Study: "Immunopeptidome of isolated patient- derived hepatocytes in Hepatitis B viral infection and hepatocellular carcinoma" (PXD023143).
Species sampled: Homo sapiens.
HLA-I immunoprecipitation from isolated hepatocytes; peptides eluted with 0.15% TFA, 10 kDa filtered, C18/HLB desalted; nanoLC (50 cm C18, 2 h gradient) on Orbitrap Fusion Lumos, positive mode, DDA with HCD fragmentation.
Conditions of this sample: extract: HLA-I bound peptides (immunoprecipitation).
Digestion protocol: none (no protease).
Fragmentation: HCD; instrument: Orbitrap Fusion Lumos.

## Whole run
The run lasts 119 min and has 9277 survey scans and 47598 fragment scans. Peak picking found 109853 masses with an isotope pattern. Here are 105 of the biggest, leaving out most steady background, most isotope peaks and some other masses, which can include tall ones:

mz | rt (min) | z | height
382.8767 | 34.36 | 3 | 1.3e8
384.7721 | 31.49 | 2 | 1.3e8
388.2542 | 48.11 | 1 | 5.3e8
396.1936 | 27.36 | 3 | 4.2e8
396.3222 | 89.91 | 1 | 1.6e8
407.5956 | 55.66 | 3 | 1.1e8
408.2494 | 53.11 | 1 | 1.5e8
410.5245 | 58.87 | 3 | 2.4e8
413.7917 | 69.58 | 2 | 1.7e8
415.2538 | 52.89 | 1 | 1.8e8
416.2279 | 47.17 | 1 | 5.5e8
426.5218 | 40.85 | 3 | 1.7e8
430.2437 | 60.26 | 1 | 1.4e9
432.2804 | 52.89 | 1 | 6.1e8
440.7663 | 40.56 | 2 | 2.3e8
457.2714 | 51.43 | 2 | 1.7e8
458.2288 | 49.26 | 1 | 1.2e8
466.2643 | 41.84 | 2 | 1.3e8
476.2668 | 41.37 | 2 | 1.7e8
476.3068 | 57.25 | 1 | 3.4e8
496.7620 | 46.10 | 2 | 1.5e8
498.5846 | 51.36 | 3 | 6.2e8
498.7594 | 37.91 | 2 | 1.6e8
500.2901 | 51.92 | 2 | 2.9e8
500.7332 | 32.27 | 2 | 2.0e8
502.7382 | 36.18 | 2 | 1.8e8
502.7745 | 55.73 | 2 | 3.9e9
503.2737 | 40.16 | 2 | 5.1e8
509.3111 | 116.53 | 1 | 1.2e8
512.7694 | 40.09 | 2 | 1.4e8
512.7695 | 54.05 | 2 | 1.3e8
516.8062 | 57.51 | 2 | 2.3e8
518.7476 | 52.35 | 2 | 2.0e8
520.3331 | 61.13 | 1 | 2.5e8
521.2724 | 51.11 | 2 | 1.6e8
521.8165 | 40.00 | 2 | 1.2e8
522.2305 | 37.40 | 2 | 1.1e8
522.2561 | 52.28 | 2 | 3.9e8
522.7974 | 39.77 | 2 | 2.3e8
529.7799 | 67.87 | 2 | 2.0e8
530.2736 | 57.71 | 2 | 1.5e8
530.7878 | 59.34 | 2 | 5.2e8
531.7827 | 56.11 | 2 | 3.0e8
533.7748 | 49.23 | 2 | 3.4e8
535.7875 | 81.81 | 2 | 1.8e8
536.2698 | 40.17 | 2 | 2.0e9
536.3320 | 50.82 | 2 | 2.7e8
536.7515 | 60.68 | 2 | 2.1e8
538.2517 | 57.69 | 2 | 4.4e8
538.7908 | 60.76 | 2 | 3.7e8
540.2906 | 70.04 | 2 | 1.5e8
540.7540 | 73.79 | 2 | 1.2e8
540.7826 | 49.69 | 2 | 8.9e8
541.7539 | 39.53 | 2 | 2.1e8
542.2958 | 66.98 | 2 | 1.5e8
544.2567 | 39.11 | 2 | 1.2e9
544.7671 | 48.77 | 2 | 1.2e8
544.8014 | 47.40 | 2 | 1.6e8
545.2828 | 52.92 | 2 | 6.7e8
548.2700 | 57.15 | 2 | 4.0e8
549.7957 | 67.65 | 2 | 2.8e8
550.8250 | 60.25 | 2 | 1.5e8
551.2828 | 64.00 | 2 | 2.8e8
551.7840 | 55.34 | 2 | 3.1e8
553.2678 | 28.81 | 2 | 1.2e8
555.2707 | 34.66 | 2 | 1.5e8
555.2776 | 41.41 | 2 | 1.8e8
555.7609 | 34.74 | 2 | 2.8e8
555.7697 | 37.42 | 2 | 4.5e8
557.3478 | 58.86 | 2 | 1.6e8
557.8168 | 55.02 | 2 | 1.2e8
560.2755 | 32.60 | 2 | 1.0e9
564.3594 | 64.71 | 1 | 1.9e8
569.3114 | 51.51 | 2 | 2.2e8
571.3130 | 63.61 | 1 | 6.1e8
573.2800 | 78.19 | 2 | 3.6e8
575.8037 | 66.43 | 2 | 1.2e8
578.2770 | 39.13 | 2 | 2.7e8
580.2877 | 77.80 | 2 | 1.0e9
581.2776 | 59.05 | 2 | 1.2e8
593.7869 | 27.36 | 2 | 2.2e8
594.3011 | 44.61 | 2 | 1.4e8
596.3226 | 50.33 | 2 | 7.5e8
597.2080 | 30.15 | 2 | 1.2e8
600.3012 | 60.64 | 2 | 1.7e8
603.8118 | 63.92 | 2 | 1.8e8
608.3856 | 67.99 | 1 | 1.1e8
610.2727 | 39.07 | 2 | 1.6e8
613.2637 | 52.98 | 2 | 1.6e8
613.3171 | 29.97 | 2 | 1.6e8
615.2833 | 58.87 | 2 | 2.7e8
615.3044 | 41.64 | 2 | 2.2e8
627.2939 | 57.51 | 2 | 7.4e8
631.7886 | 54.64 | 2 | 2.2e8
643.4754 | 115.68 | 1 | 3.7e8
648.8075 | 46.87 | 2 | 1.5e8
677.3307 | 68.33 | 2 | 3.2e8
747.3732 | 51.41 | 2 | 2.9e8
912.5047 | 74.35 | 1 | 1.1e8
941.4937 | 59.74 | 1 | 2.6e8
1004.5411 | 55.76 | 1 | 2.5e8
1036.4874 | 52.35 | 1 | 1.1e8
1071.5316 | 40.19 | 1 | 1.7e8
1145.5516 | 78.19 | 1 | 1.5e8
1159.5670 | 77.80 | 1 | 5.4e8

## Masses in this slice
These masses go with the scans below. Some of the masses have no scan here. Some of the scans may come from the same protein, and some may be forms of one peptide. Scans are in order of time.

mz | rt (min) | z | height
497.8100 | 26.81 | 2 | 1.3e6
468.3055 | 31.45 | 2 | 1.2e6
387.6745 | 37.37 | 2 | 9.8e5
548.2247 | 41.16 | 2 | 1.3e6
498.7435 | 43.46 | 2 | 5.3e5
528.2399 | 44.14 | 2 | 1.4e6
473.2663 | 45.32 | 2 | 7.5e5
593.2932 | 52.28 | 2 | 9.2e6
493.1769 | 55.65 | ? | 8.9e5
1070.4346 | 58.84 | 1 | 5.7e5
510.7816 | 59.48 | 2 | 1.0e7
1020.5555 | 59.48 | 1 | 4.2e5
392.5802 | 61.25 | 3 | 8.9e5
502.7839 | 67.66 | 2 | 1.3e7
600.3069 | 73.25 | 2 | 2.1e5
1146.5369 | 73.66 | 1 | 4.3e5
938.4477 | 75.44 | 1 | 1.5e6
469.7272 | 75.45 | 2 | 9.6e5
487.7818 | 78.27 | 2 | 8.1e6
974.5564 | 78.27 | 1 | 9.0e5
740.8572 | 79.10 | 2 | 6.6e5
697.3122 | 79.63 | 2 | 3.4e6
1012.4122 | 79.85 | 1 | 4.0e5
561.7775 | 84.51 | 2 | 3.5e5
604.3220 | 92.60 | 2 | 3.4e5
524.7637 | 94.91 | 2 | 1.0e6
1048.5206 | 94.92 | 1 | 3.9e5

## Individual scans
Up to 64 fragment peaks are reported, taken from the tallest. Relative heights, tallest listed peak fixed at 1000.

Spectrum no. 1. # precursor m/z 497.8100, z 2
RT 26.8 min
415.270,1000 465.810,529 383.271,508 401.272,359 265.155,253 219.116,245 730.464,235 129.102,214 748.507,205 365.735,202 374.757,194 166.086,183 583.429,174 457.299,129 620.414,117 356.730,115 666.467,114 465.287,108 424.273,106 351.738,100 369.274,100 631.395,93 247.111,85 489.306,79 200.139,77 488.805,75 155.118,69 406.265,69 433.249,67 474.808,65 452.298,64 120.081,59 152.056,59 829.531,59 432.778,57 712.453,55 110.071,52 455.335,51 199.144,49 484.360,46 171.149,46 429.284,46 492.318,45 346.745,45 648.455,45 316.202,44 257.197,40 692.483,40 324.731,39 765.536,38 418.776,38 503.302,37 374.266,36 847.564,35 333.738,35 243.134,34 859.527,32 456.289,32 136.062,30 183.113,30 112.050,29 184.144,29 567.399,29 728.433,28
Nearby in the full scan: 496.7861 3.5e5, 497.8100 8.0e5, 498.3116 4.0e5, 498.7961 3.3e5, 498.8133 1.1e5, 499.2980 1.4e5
Interpretation: M[+15.9949]VKKKVVF 0.99
From: SUMO-activating enzyme subunit 1 (SAE1, Q9UBE0)
Marked peaks: Imm-F (120.081); y1 (166.086); int. VV-CO (171.149); b2-CH4SO (183.113); int. VV (199.144); a2 (219.116); b2 (247.111); int. KK (257.197); y2 (265.155); b5++ (316.202); b6-H2O++ (356.730); b6++ (365.735); y6++ (374.757); b7-H2O++ (406.265); b7++ (415.270); int. KKVV (455.335); p-CH4SO++ (465.810); int. VKKK (484.360); p-H2O++ (488.805); p-H2O++ M+1 (489.306); y4 (492.318); b4 (503.302); b5-CH4SO (567.399); y5 (620.414); b5 (631.395); b6-CH4SO (666.467); b6-H2O (712.453); b6 (730.464); y6 (748.507); b7-CH4SO (765.536); b7 (829.531)

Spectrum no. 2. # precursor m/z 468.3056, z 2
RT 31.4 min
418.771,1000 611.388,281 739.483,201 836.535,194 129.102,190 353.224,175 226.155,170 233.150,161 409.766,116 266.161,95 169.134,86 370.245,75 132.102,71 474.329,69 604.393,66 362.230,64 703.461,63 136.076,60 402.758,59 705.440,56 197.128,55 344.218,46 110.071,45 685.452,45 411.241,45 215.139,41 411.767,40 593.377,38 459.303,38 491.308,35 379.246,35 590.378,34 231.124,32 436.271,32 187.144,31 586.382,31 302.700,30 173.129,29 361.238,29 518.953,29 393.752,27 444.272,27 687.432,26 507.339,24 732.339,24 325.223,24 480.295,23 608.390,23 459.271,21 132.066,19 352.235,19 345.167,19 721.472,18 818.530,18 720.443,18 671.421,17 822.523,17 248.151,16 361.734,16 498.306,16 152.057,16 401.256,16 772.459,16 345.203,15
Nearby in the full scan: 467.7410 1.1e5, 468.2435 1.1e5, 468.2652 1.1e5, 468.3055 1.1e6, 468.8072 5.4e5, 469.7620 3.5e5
Interpretation: VPKHKLTL 0.99
From: Ubiquitin carboxyl-terminal hydrolase 4 (USP4, Q13107)
Marked peaks: Imm-H (110.071); y1 (132.102); a2 (169.134); b2 (197.128); y2-H2O (215.139); int. PK (226.155); y2 (233.150); int. KH (266.161); b3 (325.223); b6++ (352.235); y6-H2O++ (361.238); y6-NH3++ (361.734); y6++ (370.245); int. HKL (379.246); b7-H2O++ (393.752); b7++ (402.758); y7-H2O++ (409.766); y7++ (418.771); b4-H2O (444.272); p-H2O++ (459.303); y4 (474.329); int. HKLT (480.295); int. PKHK (491.308); int. KHKL (507.339); b5 (590.378); y5-H2O (593.377); int. PKHKL (604.393); y5 (611.388); b6-H2O (685.452); b6 (703.461); int. PKHKLT (705.440); y6-H2O (721.472); y6 (739.483); y7-H2O (818.530); y7 (836.535)

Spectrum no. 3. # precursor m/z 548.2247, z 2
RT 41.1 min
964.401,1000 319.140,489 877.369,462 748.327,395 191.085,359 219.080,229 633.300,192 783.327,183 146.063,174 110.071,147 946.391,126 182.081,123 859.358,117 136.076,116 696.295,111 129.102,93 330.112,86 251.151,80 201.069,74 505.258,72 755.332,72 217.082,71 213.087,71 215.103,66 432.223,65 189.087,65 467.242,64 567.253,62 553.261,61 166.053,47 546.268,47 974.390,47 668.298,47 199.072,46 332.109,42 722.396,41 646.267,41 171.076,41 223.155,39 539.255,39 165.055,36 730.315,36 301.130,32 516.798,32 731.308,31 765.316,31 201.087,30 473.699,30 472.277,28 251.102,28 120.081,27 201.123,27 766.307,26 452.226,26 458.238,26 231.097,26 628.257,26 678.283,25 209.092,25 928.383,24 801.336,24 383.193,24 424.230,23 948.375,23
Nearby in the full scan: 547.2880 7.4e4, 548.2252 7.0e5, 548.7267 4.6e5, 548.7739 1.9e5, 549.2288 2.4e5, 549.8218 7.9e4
Interpretation: MSEDSNLHY 0.99
From: Uncharacterized protein C11orf52 (C11orf52, Q96A22)
Marked peaks: Imm-H (110.071); Imm-Y (136.076); y1 (182.081); int. SE-CO (189.087); a2 (191.085); int. SE-H2O (199.072); b2-H2O (201.069); int. SE (217.082); b2 (219.080); int. LH-CO (223.155); int. LH (251.151); y2-H2O (301.130); y2 (319.140); b3-H2O (330.112); int. SED (332.109); y3 (432.223); int. SNLH (452.226); y8-H2O++ (473.699); y4 (546.268); y5 (633.300); y6-H2O (730.315); y6 (748.327); y7-H2O (859.358); y7 (877.369); y8-H2O (946.391); y8 (964.401)

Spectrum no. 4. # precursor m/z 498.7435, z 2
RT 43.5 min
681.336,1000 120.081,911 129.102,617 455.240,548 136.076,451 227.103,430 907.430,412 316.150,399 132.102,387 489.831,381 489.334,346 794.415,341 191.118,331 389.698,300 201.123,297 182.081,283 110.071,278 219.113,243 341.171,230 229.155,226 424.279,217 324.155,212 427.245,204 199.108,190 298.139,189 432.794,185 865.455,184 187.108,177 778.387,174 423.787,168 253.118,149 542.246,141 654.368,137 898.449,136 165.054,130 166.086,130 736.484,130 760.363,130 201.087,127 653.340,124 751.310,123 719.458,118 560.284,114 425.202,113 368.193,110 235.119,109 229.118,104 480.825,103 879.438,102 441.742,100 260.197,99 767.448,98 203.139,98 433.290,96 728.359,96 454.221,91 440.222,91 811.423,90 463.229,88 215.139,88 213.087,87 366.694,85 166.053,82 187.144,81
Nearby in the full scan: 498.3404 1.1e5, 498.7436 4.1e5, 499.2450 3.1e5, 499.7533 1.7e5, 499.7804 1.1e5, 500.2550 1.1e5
Interpretation: FAVHPEPEA 0.99
From: p21-activated protein kinase-interacting protein 1 (PAK1IP1, Q9NWT1)
Marked peaks: Imm-H (110.071); Imm-F (120.081); a2 (191.118); int. PE-CO (199.108); y2-H2O (201.087); b2 (219.113); int. PE (227.103); int. HP (235.119); y3-H2O (298.139); y3 (316.150); int. PEP (324.155); b6++ (341.171); b7++ (389.698); a4 (427.245); b8++ (454.221); b4 (455.240); int. VHPE (463.229); y5 (542.246); a6 (653.340); b6 (681.336); b7 (778.387); a8 (879.438); b8 (907.430)

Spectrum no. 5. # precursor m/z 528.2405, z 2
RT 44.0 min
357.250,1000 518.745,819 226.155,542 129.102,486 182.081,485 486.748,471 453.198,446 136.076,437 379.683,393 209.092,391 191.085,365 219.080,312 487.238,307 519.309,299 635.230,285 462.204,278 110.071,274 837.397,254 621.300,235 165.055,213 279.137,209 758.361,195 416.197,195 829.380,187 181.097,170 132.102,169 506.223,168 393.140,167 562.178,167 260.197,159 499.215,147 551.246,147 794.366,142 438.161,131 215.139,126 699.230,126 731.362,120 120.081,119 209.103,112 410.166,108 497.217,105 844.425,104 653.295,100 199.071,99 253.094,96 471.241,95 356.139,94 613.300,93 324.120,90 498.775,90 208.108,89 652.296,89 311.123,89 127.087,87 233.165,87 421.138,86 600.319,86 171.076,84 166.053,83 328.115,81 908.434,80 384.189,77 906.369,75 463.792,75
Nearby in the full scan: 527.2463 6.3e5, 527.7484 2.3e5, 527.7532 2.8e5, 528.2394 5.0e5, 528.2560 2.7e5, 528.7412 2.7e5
Interpretation: M[+15.9949]ASDYDPKL 0.99
From: Transcription factor HIVEP2 (HIVEP2, P31629)
Marked peaks: y1 (132.102); Imm-Y (136.076); a2 (191.085); b2 (219.080); y2 (260.197); y3 (357.250); a4 (393.140); b4 (421.138); b6-CH4SO (635.230); b6 (699.230); y7 (837.397); b8-H2O (906.369); y8 (908.434)

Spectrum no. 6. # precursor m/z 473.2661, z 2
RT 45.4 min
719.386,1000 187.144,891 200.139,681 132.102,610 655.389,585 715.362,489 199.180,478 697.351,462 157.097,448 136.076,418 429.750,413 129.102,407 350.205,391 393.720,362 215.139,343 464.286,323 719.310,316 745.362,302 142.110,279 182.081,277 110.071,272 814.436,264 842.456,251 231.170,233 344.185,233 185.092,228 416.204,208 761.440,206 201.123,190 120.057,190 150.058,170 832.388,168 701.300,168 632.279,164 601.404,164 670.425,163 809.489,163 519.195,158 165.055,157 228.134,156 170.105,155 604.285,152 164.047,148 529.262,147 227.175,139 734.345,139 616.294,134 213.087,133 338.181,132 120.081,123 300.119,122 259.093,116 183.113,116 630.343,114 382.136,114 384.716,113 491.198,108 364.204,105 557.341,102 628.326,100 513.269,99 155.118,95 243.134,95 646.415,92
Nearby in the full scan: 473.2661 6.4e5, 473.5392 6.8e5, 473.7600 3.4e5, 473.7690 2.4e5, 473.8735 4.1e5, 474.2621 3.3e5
Interpretation: SPDTKSVVL 0.95
From: TBC1 domain family member 4 (TBC1D4, O60343)
Marked peaks: y1 (132.102); a2 (157.097); b2 (185.092); y2 (231.170); b3 (300.119); y8++ (429.750); b5 (529.262); b6 (616.294); int. PDTKSV (628.326); y6 (646.415); b7-H2O (697.351); b7 (715.362); y7 (761.440); b8 (814.436)

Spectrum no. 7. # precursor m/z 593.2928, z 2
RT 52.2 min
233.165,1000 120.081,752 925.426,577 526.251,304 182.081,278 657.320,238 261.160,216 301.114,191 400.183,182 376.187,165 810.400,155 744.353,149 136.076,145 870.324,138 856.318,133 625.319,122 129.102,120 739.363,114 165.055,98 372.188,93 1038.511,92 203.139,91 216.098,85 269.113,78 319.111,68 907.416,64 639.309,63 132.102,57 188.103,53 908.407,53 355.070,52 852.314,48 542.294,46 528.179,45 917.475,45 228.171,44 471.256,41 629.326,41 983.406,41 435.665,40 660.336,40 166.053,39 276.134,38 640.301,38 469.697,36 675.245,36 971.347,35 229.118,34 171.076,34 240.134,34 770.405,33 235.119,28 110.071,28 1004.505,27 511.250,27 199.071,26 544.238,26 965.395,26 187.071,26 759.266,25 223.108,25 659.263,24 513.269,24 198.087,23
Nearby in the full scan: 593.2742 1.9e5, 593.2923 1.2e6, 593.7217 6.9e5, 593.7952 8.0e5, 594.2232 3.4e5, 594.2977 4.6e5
Interpretation: FLDANVKESY 0.99
From: BLOC-3 complex member HPS1 (HPS1, Q92902)
Marked peaks: Imm-F (120.081); Imm-Y (136.076); y1 (182.081); int. DA (187.071); int. VK (228.171); int. LD (229.118); a2 (233.165); b2 (261.160); y2 (269.113); int. DAN (301.114); b3 (376.187); int. DANV (400.183); int. NVKE (471.256); y9-NH3++ (511.250); y4 (526.251); b5-NH3 (544.238); y5 (625.319); b6 (660.336); y6 (739.363); y7 (810.400); y8-H2O (907.416); y8-NH3 (908.407); b8 (917.475); y8 (925.426); b9 (1004.505); y9 (1038.511)

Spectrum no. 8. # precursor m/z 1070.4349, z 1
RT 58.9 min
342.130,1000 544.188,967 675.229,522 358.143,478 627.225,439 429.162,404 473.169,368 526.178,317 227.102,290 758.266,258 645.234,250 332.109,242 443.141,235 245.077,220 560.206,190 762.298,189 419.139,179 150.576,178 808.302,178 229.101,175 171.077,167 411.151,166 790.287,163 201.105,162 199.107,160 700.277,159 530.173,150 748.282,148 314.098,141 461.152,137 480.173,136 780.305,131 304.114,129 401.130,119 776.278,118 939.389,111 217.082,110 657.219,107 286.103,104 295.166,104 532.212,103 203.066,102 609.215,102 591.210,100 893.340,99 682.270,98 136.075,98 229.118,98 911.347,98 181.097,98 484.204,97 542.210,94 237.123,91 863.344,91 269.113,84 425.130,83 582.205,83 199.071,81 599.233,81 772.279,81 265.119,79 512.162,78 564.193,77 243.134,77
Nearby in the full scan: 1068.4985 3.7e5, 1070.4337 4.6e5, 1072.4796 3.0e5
Interpretation: MPEDSDTYL 0.99
From: Spliceosome RNA helicase DDX39B (DDX39B, Q13838) (or a close relative)
Marked peaks: Imm-Y (136.075); a2 (201.105); b2 (229.101); int. SDT-H2O (286.103); y2 (295.166); int. SDT (304.114); int. EDS-H2O (314.098); int. EDS (332.109); int. PED (342.130); b3 (358.143); int. DSDT (419.139); int. PEDS (429.162); b4 (473.169); int. PEDSD (544.188); b5 (560.206); int. PEDSDT (645.234); b6-H2O (657.219); b6 (675.229); a7 (748.282); b7-H2O (758.266); b7 (776.278); y8 (939.389)

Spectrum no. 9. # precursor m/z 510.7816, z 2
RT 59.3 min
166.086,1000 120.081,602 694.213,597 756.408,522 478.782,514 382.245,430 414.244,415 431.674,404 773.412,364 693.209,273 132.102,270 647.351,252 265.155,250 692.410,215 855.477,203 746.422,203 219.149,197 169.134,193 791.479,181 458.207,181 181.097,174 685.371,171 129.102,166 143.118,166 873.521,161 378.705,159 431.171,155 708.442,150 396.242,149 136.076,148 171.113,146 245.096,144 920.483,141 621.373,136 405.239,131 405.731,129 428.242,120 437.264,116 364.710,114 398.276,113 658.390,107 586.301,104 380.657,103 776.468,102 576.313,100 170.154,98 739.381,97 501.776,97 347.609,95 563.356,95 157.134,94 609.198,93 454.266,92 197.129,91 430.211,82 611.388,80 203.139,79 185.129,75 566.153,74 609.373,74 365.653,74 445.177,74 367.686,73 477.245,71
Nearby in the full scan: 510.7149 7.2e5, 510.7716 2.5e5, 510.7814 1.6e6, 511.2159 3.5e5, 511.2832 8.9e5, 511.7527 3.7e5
Interpretation: M[+15.9949]PNVKVAVF 0.99
From: Spliceosome RNA helicase DDX39B (DDX39B, Q13838)
Marked peaks: Imm-F (120.081); y1 (166.086); b2-CH4SO (181.097); b2 (245.096); y2 (265.155); b7++ (378.705); int. VKVA (398.276); b8++ (428.242); a4 (430.211); y8++ (437.264); b4 (458.207); p-CH4SO++ (478.782); p-H2O++ (501.776); y5 (563.356); b5 (586.301); int. PNVKVA (609.373); b6-CH4SO (621.373); b6 (685.371); b7-CH4SO (692.410); b7-NH3 (739.381); b7 (756.408); y7 (776.468); b8-CH4SO (791.479); b8 (855.477); y8 (873.521)

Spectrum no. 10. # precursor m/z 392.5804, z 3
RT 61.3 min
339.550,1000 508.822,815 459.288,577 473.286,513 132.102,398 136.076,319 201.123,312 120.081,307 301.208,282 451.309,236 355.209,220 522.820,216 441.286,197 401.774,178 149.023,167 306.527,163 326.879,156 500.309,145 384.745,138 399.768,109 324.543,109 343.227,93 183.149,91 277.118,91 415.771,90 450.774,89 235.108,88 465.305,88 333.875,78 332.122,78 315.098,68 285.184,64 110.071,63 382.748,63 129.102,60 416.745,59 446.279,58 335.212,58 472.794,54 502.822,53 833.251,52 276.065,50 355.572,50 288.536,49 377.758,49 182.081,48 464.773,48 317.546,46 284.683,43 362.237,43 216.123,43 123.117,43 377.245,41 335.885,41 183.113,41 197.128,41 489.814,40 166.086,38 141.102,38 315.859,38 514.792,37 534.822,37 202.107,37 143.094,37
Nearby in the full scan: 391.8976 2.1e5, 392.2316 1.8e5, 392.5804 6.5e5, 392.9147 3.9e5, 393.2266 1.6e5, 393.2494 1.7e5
Interpretation: DLRRKLYVL 0.90
From: BLOC-3 complex member HPS1 (HPS1, Q92902)
Marked peaks: y1 (132.102); Imm-Y (136.076); a2 (201.123); b5++ (335.212); b6-H2O++ (382.748); b7-NH3++ (464.773); b7++ (473.286); b8++ (522.820)

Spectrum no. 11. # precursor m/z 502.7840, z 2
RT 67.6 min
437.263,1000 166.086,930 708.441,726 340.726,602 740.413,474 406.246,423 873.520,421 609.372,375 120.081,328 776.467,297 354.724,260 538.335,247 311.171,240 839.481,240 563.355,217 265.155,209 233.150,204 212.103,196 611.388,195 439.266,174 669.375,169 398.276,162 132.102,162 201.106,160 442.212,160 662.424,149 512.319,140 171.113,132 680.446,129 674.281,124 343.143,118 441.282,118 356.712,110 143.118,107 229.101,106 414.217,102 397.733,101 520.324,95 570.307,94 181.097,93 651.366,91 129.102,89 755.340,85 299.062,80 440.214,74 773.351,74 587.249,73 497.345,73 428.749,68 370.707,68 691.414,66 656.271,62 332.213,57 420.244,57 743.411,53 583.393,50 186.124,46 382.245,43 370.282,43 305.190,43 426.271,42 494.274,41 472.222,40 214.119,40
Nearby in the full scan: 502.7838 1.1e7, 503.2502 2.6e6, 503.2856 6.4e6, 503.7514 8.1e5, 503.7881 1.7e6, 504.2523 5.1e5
Compared with scan 9, this peptide measures about 16.00 Da lighter. Shared peaks include that scan's y1, y2, y5, y7, y8 and y8++. Moved by the same mass: scan 9's b2 to 229.101, b4 to 442.212, b5 to 570.307, b6 to 669.375, b7 to 740.413.
Interpretation: MPNVKVAVF 0.99
From: Spliceosome RNA helicase DDX39B (DDX39B, Q13838)
Marked peaks: Imm-F (120.081); int. VA-CO (143.118); y1 (166.086); int. VA (171.113); int. NV-CO (186.124); a2 (201.106); int. PN (212.103); int. NV (214.119); b2 (229.101); y2 (265.155); int. PNV (311.171); b3 (343.143); b7++ (370.707); int. VKVA (398.276); a4 (414.217); b8++ (420.244); y8-NH3++ (428.749); y8++ (437.263); int. PNVK (439.266); int. NVKV (441.282); b4 (442.212); p-NH3++ (494.274); int. PNVKV (538.335); y5 (563.355); b5 (570.307); int. PNVKVA (609.372); b6-H2O (651.366); y6 (662.424); b6 (669.375); b7 (740.413); y7 (776.467); b8 (839.481); y8 (873.520)

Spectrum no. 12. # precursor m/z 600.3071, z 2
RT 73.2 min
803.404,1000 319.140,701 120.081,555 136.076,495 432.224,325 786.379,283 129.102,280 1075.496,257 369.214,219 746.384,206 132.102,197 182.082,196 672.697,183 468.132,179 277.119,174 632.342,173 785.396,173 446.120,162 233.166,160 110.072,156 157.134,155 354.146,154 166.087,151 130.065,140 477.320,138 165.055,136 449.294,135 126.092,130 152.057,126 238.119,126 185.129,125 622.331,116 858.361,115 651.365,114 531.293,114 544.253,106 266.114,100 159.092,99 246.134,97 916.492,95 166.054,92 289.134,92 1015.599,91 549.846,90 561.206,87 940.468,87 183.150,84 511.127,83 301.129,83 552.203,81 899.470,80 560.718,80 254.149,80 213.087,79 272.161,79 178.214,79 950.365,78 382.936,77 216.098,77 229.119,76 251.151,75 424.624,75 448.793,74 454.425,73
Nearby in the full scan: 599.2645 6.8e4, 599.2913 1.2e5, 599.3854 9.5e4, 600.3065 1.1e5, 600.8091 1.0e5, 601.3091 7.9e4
Interpretation: [-17.0265]-QTALGNTVLHY 0.99
From: Arf-GAP with SH3 domain, ANK repeat and PH domain-containing protein 1 (ASAP1, Q9ULH1)
Marked peaks: Imm-H (110.072); Imm-Y (136.076); y1 (182.082); b2 (213.087); b3-H2O (266.114); y2-H2O (301.129); y2 (319.140); y3 (432.224); y4 (531.293); y5 (632.342); y6 (746.384); y7-H2O (785.396); y7-NH3 (786.379); y7 (803.404); y8-NH3 (899.470); y8 (916.492)

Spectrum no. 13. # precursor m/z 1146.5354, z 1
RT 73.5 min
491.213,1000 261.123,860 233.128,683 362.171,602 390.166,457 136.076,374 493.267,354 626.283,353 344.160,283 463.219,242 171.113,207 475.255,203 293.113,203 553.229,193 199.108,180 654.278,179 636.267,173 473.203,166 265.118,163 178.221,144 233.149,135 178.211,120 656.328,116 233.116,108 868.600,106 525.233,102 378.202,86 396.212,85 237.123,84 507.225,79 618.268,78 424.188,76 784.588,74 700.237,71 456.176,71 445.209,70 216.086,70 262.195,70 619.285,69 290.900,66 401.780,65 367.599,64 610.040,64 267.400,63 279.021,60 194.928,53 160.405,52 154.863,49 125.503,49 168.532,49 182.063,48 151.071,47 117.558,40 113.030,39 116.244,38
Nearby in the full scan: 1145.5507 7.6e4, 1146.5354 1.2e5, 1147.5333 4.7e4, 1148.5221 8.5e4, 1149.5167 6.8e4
Interpretation: TPYEYPYTL 0.99
From: KH domain-containing RNA-binding protein QKI (QKI, Q96PU8)
Marked peaks: Imm-Y (136.076); a2 (171.113); b2 (199.108); y2 (233.149); b3 (362.171); y3-H2O (378.202); int. PYE (390.166); y3 (396.212); int. YPY (424.188); int. YEY (456.176); a4 (463.219); b4-H2O (473.203); y4-H2O (475.255); b4 (491.213); y4 (493.267); int. YPYT (525.233); int. PYEY (553.229); a5 (626.283); b5-H2O (636.267); b5 (654.278); y5 (656.328)

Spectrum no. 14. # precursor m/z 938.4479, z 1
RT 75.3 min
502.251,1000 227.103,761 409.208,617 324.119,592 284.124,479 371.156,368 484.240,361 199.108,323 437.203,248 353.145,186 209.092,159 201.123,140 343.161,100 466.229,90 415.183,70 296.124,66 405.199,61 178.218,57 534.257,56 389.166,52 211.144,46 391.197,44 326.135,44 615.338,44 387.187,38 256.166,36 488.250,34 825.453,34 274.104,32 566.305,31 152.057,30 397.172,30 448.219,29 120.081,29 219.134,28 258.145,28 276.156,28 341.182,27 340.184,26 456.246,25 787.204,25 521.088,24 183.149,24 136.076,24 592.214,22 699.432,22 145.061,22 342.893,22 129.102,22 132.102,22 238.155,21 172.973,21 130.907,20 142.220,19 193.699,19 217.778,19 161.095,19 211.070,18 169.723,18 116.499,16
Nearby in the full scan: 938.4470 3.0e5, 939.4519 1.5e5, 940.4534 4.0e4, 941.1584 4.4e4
Interpretation: [-17.0265]-QPDLPEGSL 0.99
From: Protein THEMIS2 (THEMIS2, Q5TEJ8)
Marked peaks: y1 (132.102); y2-H2O (201.123); b2 (209.092); y2 (219.134); y3-H2O (258.145); int. EGS (274.104); y3 (276.156); int. PEG (284.124); a3 (296.124); b3 (324.119); int. LPE (340.184); int. PEGS (371.156); y4-H2O (387.187); y4 (405.199); a4 (409.208); b4 (437.203); y5-H2O (484.240); y5 (502.251); b5 (534.257); y6 (615.338)

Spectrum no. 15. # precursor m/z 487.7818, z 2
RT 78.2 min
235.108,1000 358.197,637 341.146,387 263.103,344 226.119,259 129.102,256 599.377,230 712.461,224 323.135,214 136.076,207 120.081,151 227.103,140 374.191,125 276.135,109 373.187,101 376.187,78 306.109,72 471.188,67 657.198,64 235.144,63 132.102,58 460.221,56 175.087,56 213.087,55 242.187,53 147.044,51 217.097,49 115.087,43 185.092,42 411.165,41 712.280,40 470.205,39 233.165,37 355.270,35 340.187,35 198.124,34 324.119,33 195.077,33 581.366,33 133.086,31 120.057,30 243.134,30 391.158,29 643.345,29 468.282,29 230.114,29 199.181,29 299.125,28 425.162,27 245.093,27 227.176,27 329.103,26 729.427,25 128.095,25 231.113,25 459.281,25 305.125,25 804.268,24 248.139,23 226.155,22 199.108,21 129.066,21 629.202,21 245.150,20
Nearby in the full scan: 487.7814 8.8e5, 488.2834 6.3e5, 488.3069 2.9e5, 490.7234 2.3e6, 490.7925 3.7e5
Interpretation: DFLLKPEL 0.95
From: Spliceosome RNA helicase DDX39B (DDX39B, Q13838) (or a close relative)
Marked peaks: Imm-F (120.081); y1 (132.102); int. PE-CO (199.108); int. LL-CO (199.181); int. KP (226.155); int. PE (227.103); int. LL (227.176); a2 (235.108); int. LK (242.187); y2-H2O (243.134); b2-H2O (245.093); b2 (263.103); y3-H2O (340.187); int. LLK (355.270); y3 (358.197); b3 (376.187); y4-H2O (468.282); y5-H2O (581.366); y5 (599.377); y6 (712.461)

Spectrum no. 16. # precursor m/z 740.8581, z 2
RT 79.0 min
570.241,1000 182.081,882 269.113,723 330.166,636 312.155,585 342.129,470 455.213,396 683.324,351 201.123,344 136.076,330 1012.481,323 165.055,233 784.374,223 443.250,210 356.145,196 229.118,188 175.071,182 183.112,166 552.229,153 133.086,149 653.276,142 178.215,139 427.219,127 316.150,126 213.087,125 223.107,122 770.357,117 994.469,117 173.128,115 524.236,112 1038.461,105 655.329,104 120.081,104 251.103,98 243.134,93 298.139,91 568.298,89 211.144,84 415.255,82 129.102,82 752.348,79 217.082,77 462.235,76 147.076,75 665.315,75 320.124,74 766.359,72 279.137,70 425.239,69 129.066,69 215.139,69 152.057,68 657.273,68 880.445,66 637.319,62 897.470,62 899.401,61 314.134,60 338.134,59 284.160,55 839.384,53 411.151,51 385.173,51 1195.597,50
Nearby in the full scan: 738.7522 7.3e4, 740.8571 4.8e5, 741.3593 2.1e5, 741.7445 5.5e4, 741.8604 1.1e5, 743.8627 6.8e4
Interpretation: ISELPDEIDISSY 0.99
From: Spliceosome RNA helicase DDX39B (DDX39B, Q13838)
Marked peaks: Imm-Y (136.076); int. SS-CO (147.076); a2 (173.128); int. SS (175.071); y1 (182.081); b2-H2O (183.112); b2 (201.123); int. LP (211.144); int. PD (213.087); int. EL-CO (215.139); int. SE (217.082); int. ID (229.118); int. EL (243.134); y2-H2O (251.103); y2 (269.113); int. DIS-H2O (298.139); b3-H2O (312.155); int. DIS (316.150); b3 (330.166); y3-H2O (338.134); int. PDE (342.129); y3 (356.145); a4 (415.255); b4-H2O (425.239); int. SELP (427.219); b4 (443.250); int. ELPD (455.213); int. PDEID (570.241); b6-H2O (637.319); b6 (655.329); int. PDEIDI (683.324); b7-H2O (766.359); b7 (784.374); b9-H2O (994.469); b9 (1012.481); y9 (1038.461)

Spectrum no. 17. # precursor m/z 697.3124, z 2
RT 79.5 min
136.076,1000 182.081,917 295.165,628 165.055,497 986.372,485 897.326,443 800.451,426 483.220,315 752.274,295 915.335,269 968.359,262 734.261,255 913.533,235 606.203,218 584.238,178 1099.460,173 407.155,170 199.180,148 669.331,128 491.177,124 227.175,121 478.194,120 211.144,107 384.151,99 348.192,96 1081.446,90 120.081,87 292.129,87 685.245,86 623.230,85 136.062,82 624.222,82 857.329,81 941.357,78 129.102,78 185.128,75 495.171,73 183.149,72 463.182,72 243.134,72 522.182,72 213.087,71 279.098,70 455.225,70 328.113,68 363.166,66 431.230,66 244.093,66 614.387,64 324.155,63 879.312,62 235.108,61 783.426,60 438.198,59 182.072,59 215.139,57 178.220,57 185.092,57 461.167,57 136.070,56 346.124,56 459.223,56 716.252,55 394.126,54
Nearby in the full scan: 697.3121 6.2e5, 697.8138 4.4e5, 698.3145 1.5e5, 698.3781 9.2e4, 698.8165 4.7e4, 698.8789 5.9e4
Interpretation: ETDYDQYALLY 0.99
From: Prostaglandin-H2 D-isomerase (PTGDS, P41222)
Marked peaks: Imm-Y (136.076); y1 (182.081); int. AL (185.128); int. LL-CO (199.180); b2-H2O (213.087); int. LL (227.175); int. YA (235.108); int. DQ (244.093); int. DY (279.098); int. QY (292.129); y2 (295.165); b3-H2O (328.113); b3 (346.124); int. YAL (348.192); int. QYA (363.166); int. DYD (394.126); int. YDQ (407.155); int. DQYA (478.194); b4-H2O (491.177); int. TDYD (495.171); int. DYDQ (522.182); b5-H2O (606.203); b6-H2O (734.261); b6 (752.274); b7-H2O (897.326); b7 (915.335); b8-H2O (968.359); b8 (986.372); b9-H2O (1081.446); b9 (1099.460)

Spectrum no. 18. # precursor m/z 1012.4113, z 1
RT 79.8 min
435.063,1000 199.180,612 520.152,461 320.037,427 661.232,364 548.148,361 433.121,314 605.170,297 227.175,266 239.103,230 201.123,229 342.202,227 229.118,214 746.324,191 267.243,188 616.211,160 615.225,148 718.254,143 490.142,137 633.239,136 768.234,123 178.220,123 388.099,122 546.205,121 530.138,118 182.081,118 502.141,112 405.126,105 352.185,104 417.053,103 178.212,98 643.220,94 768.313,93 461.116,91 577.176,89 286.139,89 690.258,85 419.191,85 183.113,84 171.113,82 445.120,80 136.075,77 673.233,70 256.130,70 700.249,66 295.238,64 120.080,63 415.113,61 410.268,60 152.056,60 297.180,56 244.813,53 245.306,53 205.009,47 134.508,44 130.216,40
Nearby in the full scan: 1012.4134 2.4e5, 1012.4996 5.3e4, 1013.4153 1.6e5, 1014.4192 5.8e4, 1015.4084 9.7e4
Interpretation: VEDSDDGIY 0.98
From: Muscle, skeletal receptor tyrosine-protein kinase (MUSK, O15146)
Marked peaks: Imm-Y (136.075); y1 (182.081); a2 (201.123); b2 (229.118); y3 (352.185); b5 (546.205); a6 (633.239); b6-H2O (643.220); b6 (661.232); a7 (690.258); b7-H2O (700.249); b7 (718.254)

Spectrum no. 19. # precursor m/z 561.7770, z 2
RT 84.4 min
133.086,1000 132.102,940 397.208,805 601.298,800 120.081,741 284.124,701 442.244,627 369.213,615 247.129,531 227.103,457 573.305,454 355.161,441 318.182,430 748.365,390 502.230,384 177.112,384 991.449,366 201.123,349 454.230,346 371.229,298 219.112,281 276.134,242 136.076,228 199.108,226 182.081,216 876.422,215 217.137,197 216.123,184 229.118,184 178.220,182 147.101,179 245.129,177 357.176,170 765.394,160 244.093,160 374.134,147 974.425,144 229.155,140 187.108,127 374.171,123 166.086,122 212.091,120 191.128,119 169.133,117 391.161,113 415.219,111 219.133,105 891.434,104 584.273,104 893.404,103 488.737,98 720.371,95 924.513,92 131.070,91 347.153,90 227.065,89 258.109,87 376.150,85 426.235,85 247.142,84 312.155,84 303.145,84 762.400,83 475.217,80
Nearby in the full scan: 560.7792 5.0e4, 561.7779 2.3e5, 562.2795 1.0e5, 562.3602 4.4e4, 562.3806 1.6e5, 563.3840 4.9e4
Interpretation: FPEQVFQDL 0.98
From: Microtubule-actin cross-linking factor 1, isoforms 6/7 (MACF1, O94854)
Marked peaks: Imm-F (120.081); y1 (132.102); a2 (217.137); y2-H2O (229.118); b2 (245.129); y2 (247.129); int. PEQ (355.161); y3-H2O (357.176); b3 (374.171); int. FQD (391.161); int. PEQV (454.230); b4 (502.230); a5 (573.305); b5-NH3 (584.273); b5 (601.298); a6 (720.371); b6 (748.365); b7 (876.422); b8-NH3 (974.425); b8 (991.449)

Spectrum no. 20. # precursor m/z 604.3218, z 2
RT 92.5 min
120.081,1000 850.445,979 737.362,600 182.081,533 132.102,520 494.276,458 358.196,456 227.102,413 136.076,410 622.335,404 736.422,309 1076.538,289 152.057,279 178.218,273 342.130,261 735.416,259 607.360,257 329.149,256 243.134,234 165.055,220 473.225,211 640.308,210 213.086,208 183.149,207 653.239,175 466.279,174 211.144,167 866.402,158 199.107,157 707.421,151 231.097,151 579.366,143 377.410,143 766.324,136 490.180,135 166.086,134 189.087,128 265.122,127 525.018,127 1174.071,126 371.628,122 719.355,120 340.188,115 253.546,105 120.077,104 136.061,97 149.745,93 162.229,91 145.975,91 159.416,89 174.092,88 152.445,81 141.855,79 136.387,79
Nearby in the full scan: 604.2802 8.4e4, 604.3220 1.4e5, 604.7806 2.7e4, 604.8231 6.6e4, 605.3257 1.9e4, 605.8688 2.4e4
Interpretation: LPPWLQDPEL 0.99
From: Ubiquitin thioesterase otulin (OTULIN, Q96BN8)
Marked peaks: y1 (132.102); a2 (183.149); b2 (211.144); y2-H2O (243.134); y3-H2O (340.188); int. DPE (342.130); y3 (358.196); a4 (466.279); y4 (473.225); b4 (494.276); a5 (579.366); b5 (607.360); int. PPWLQ (622.335); int. PWLQD (640.308); a6 (707.421); b6 (735.416); int. PPWLQD (737.362); b7 (850.445); b9 (1076.538)

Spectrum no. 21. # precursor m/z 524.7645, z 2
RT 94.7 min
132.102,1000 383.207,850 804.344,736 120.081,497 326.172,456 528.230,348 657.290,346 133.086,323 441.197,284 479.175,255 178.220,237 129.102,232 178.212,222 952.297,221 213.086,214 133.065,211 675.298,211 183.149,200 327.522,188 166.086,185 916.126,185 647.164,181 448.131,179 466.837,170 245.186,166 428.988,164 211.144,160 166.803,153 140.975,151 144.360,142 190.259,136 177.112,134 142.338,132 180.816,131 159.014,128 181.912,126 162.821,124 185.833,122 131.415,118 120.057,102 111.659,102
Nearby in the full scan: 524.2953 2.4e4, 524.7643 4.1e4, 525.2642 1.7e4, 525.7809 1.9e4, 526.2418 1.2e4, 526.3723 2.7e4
Interpretation: DPIDSFELL 0.99
From: Cyclic AMP-responsive element-binding protein 3-like protein 3 (CREB3L3, Q68CJ9)
Marked peaks: Imm-F (120.081); y1 (132.102); int. PI-CO (183.149); int. PI (211.144); b2 (213.086); y2 (245.186); b3 (326.172); b4 (441.197); int. DSFE (479.175); b5 (528.230); b6-H2O (657.290); b6 (675.298); b7 (804.344)

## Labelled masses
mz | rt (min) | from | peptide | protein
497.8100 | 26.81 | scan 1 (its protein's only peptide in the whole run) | M[+15.9949]VKKKVVF | SAE1 (rests on one peptide)
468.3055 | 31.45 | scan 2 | VPKHKLTL | USP4
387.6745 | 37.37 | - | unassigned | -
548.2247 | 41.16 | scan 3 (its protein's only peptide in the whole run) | MSEDSNLHY | C11orf52 (rests on one peptide)
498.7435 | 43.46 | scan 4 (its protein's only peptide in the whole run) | FAVHPEPEA | PAK1IP1 (rests on one peptide)
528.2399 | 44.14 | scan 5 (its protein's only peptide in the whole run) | M[+15.9949]ASDYDPKL | HIVEP2 (rests on one peptide)
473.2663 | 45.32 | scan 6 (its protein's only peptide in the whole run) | SPDTKSVVL | TBC1D4 (rests on one peptide)
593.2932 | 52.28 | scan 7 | FLDANVKESY | HPS1
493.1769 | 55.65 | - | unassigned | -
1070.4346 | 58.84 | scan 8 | MPEDSDTYL | DDX39B (or a close relative)
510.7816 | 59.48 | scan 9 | M[+15.9949]PNVKVAVF | DDX39B
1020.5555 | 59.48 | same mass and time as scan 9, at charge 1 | M[+15.9949]PNVKVAVF | DDX39B
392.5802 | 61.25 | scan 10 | DLRRKLYVL | HPS1
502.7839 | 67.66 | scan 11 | MPNVKVAVF | DDX39B
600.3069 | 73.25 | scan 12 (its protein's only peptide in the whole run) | [-17.0265]-QTALGNTVLHY | ASAP1 (rests on one peptide)
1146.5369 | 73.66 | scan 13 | TPYEYPYTL | QKI
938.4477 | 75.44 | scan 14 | [-17.0265]-QPDLPEGSL | THEMIS2
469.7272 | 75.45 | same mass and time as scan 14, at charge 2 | [-17.0265]-QPDLPEGSL | THEMIS2
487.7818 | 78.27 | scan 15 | DFLLKPEL | DDX39B (or a close relative)
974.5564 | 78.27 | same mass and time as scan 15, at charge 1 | DFLLKPEL | DDX39B (or a close relative)
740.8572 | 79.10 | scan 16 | ISELPDEIDISSY | DDX39B
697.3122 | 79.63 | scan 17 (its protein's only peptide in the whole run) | ETDYDQYALLY | PTGDS (rests on one peptide)
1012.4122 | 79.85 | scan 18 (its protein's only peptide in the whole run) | VEDSDDGIY | MUSK (rests on one peptide)
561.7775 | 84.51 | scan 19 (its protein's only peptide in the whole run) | FPEQVFQDL | MACF1 (rests on one peptide)
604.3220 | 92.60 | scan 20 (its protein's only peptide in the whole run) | LPPWLQDPEL | OTULIN (rests on one peptide)
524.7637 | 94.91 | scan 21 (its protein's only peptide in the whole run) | DPIDSFELL | CREB3L3 (rests on one peptide)
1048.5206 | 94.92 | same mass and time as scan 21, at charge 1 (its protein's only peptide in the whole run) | DPIDSFELL | CREB3L3 (rests on one peptide)

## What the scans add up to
- Scans 7 and 10: 2 peptides of BLOC-3 complex member HPS1 (HPS1, Q92902). These scans cover residues 104-112 and 352-361 of its 700 residues.
- Scans 8, 9, 11, 15 and 16: 4 peptides of Spliceosome RNA helicase DDX39B (DDX39B, Q13838). These scans cover residues 49-56, 140-148, 364-372 and 411-423 of its 428 residues. 2 of the peptides could also come from a close relative.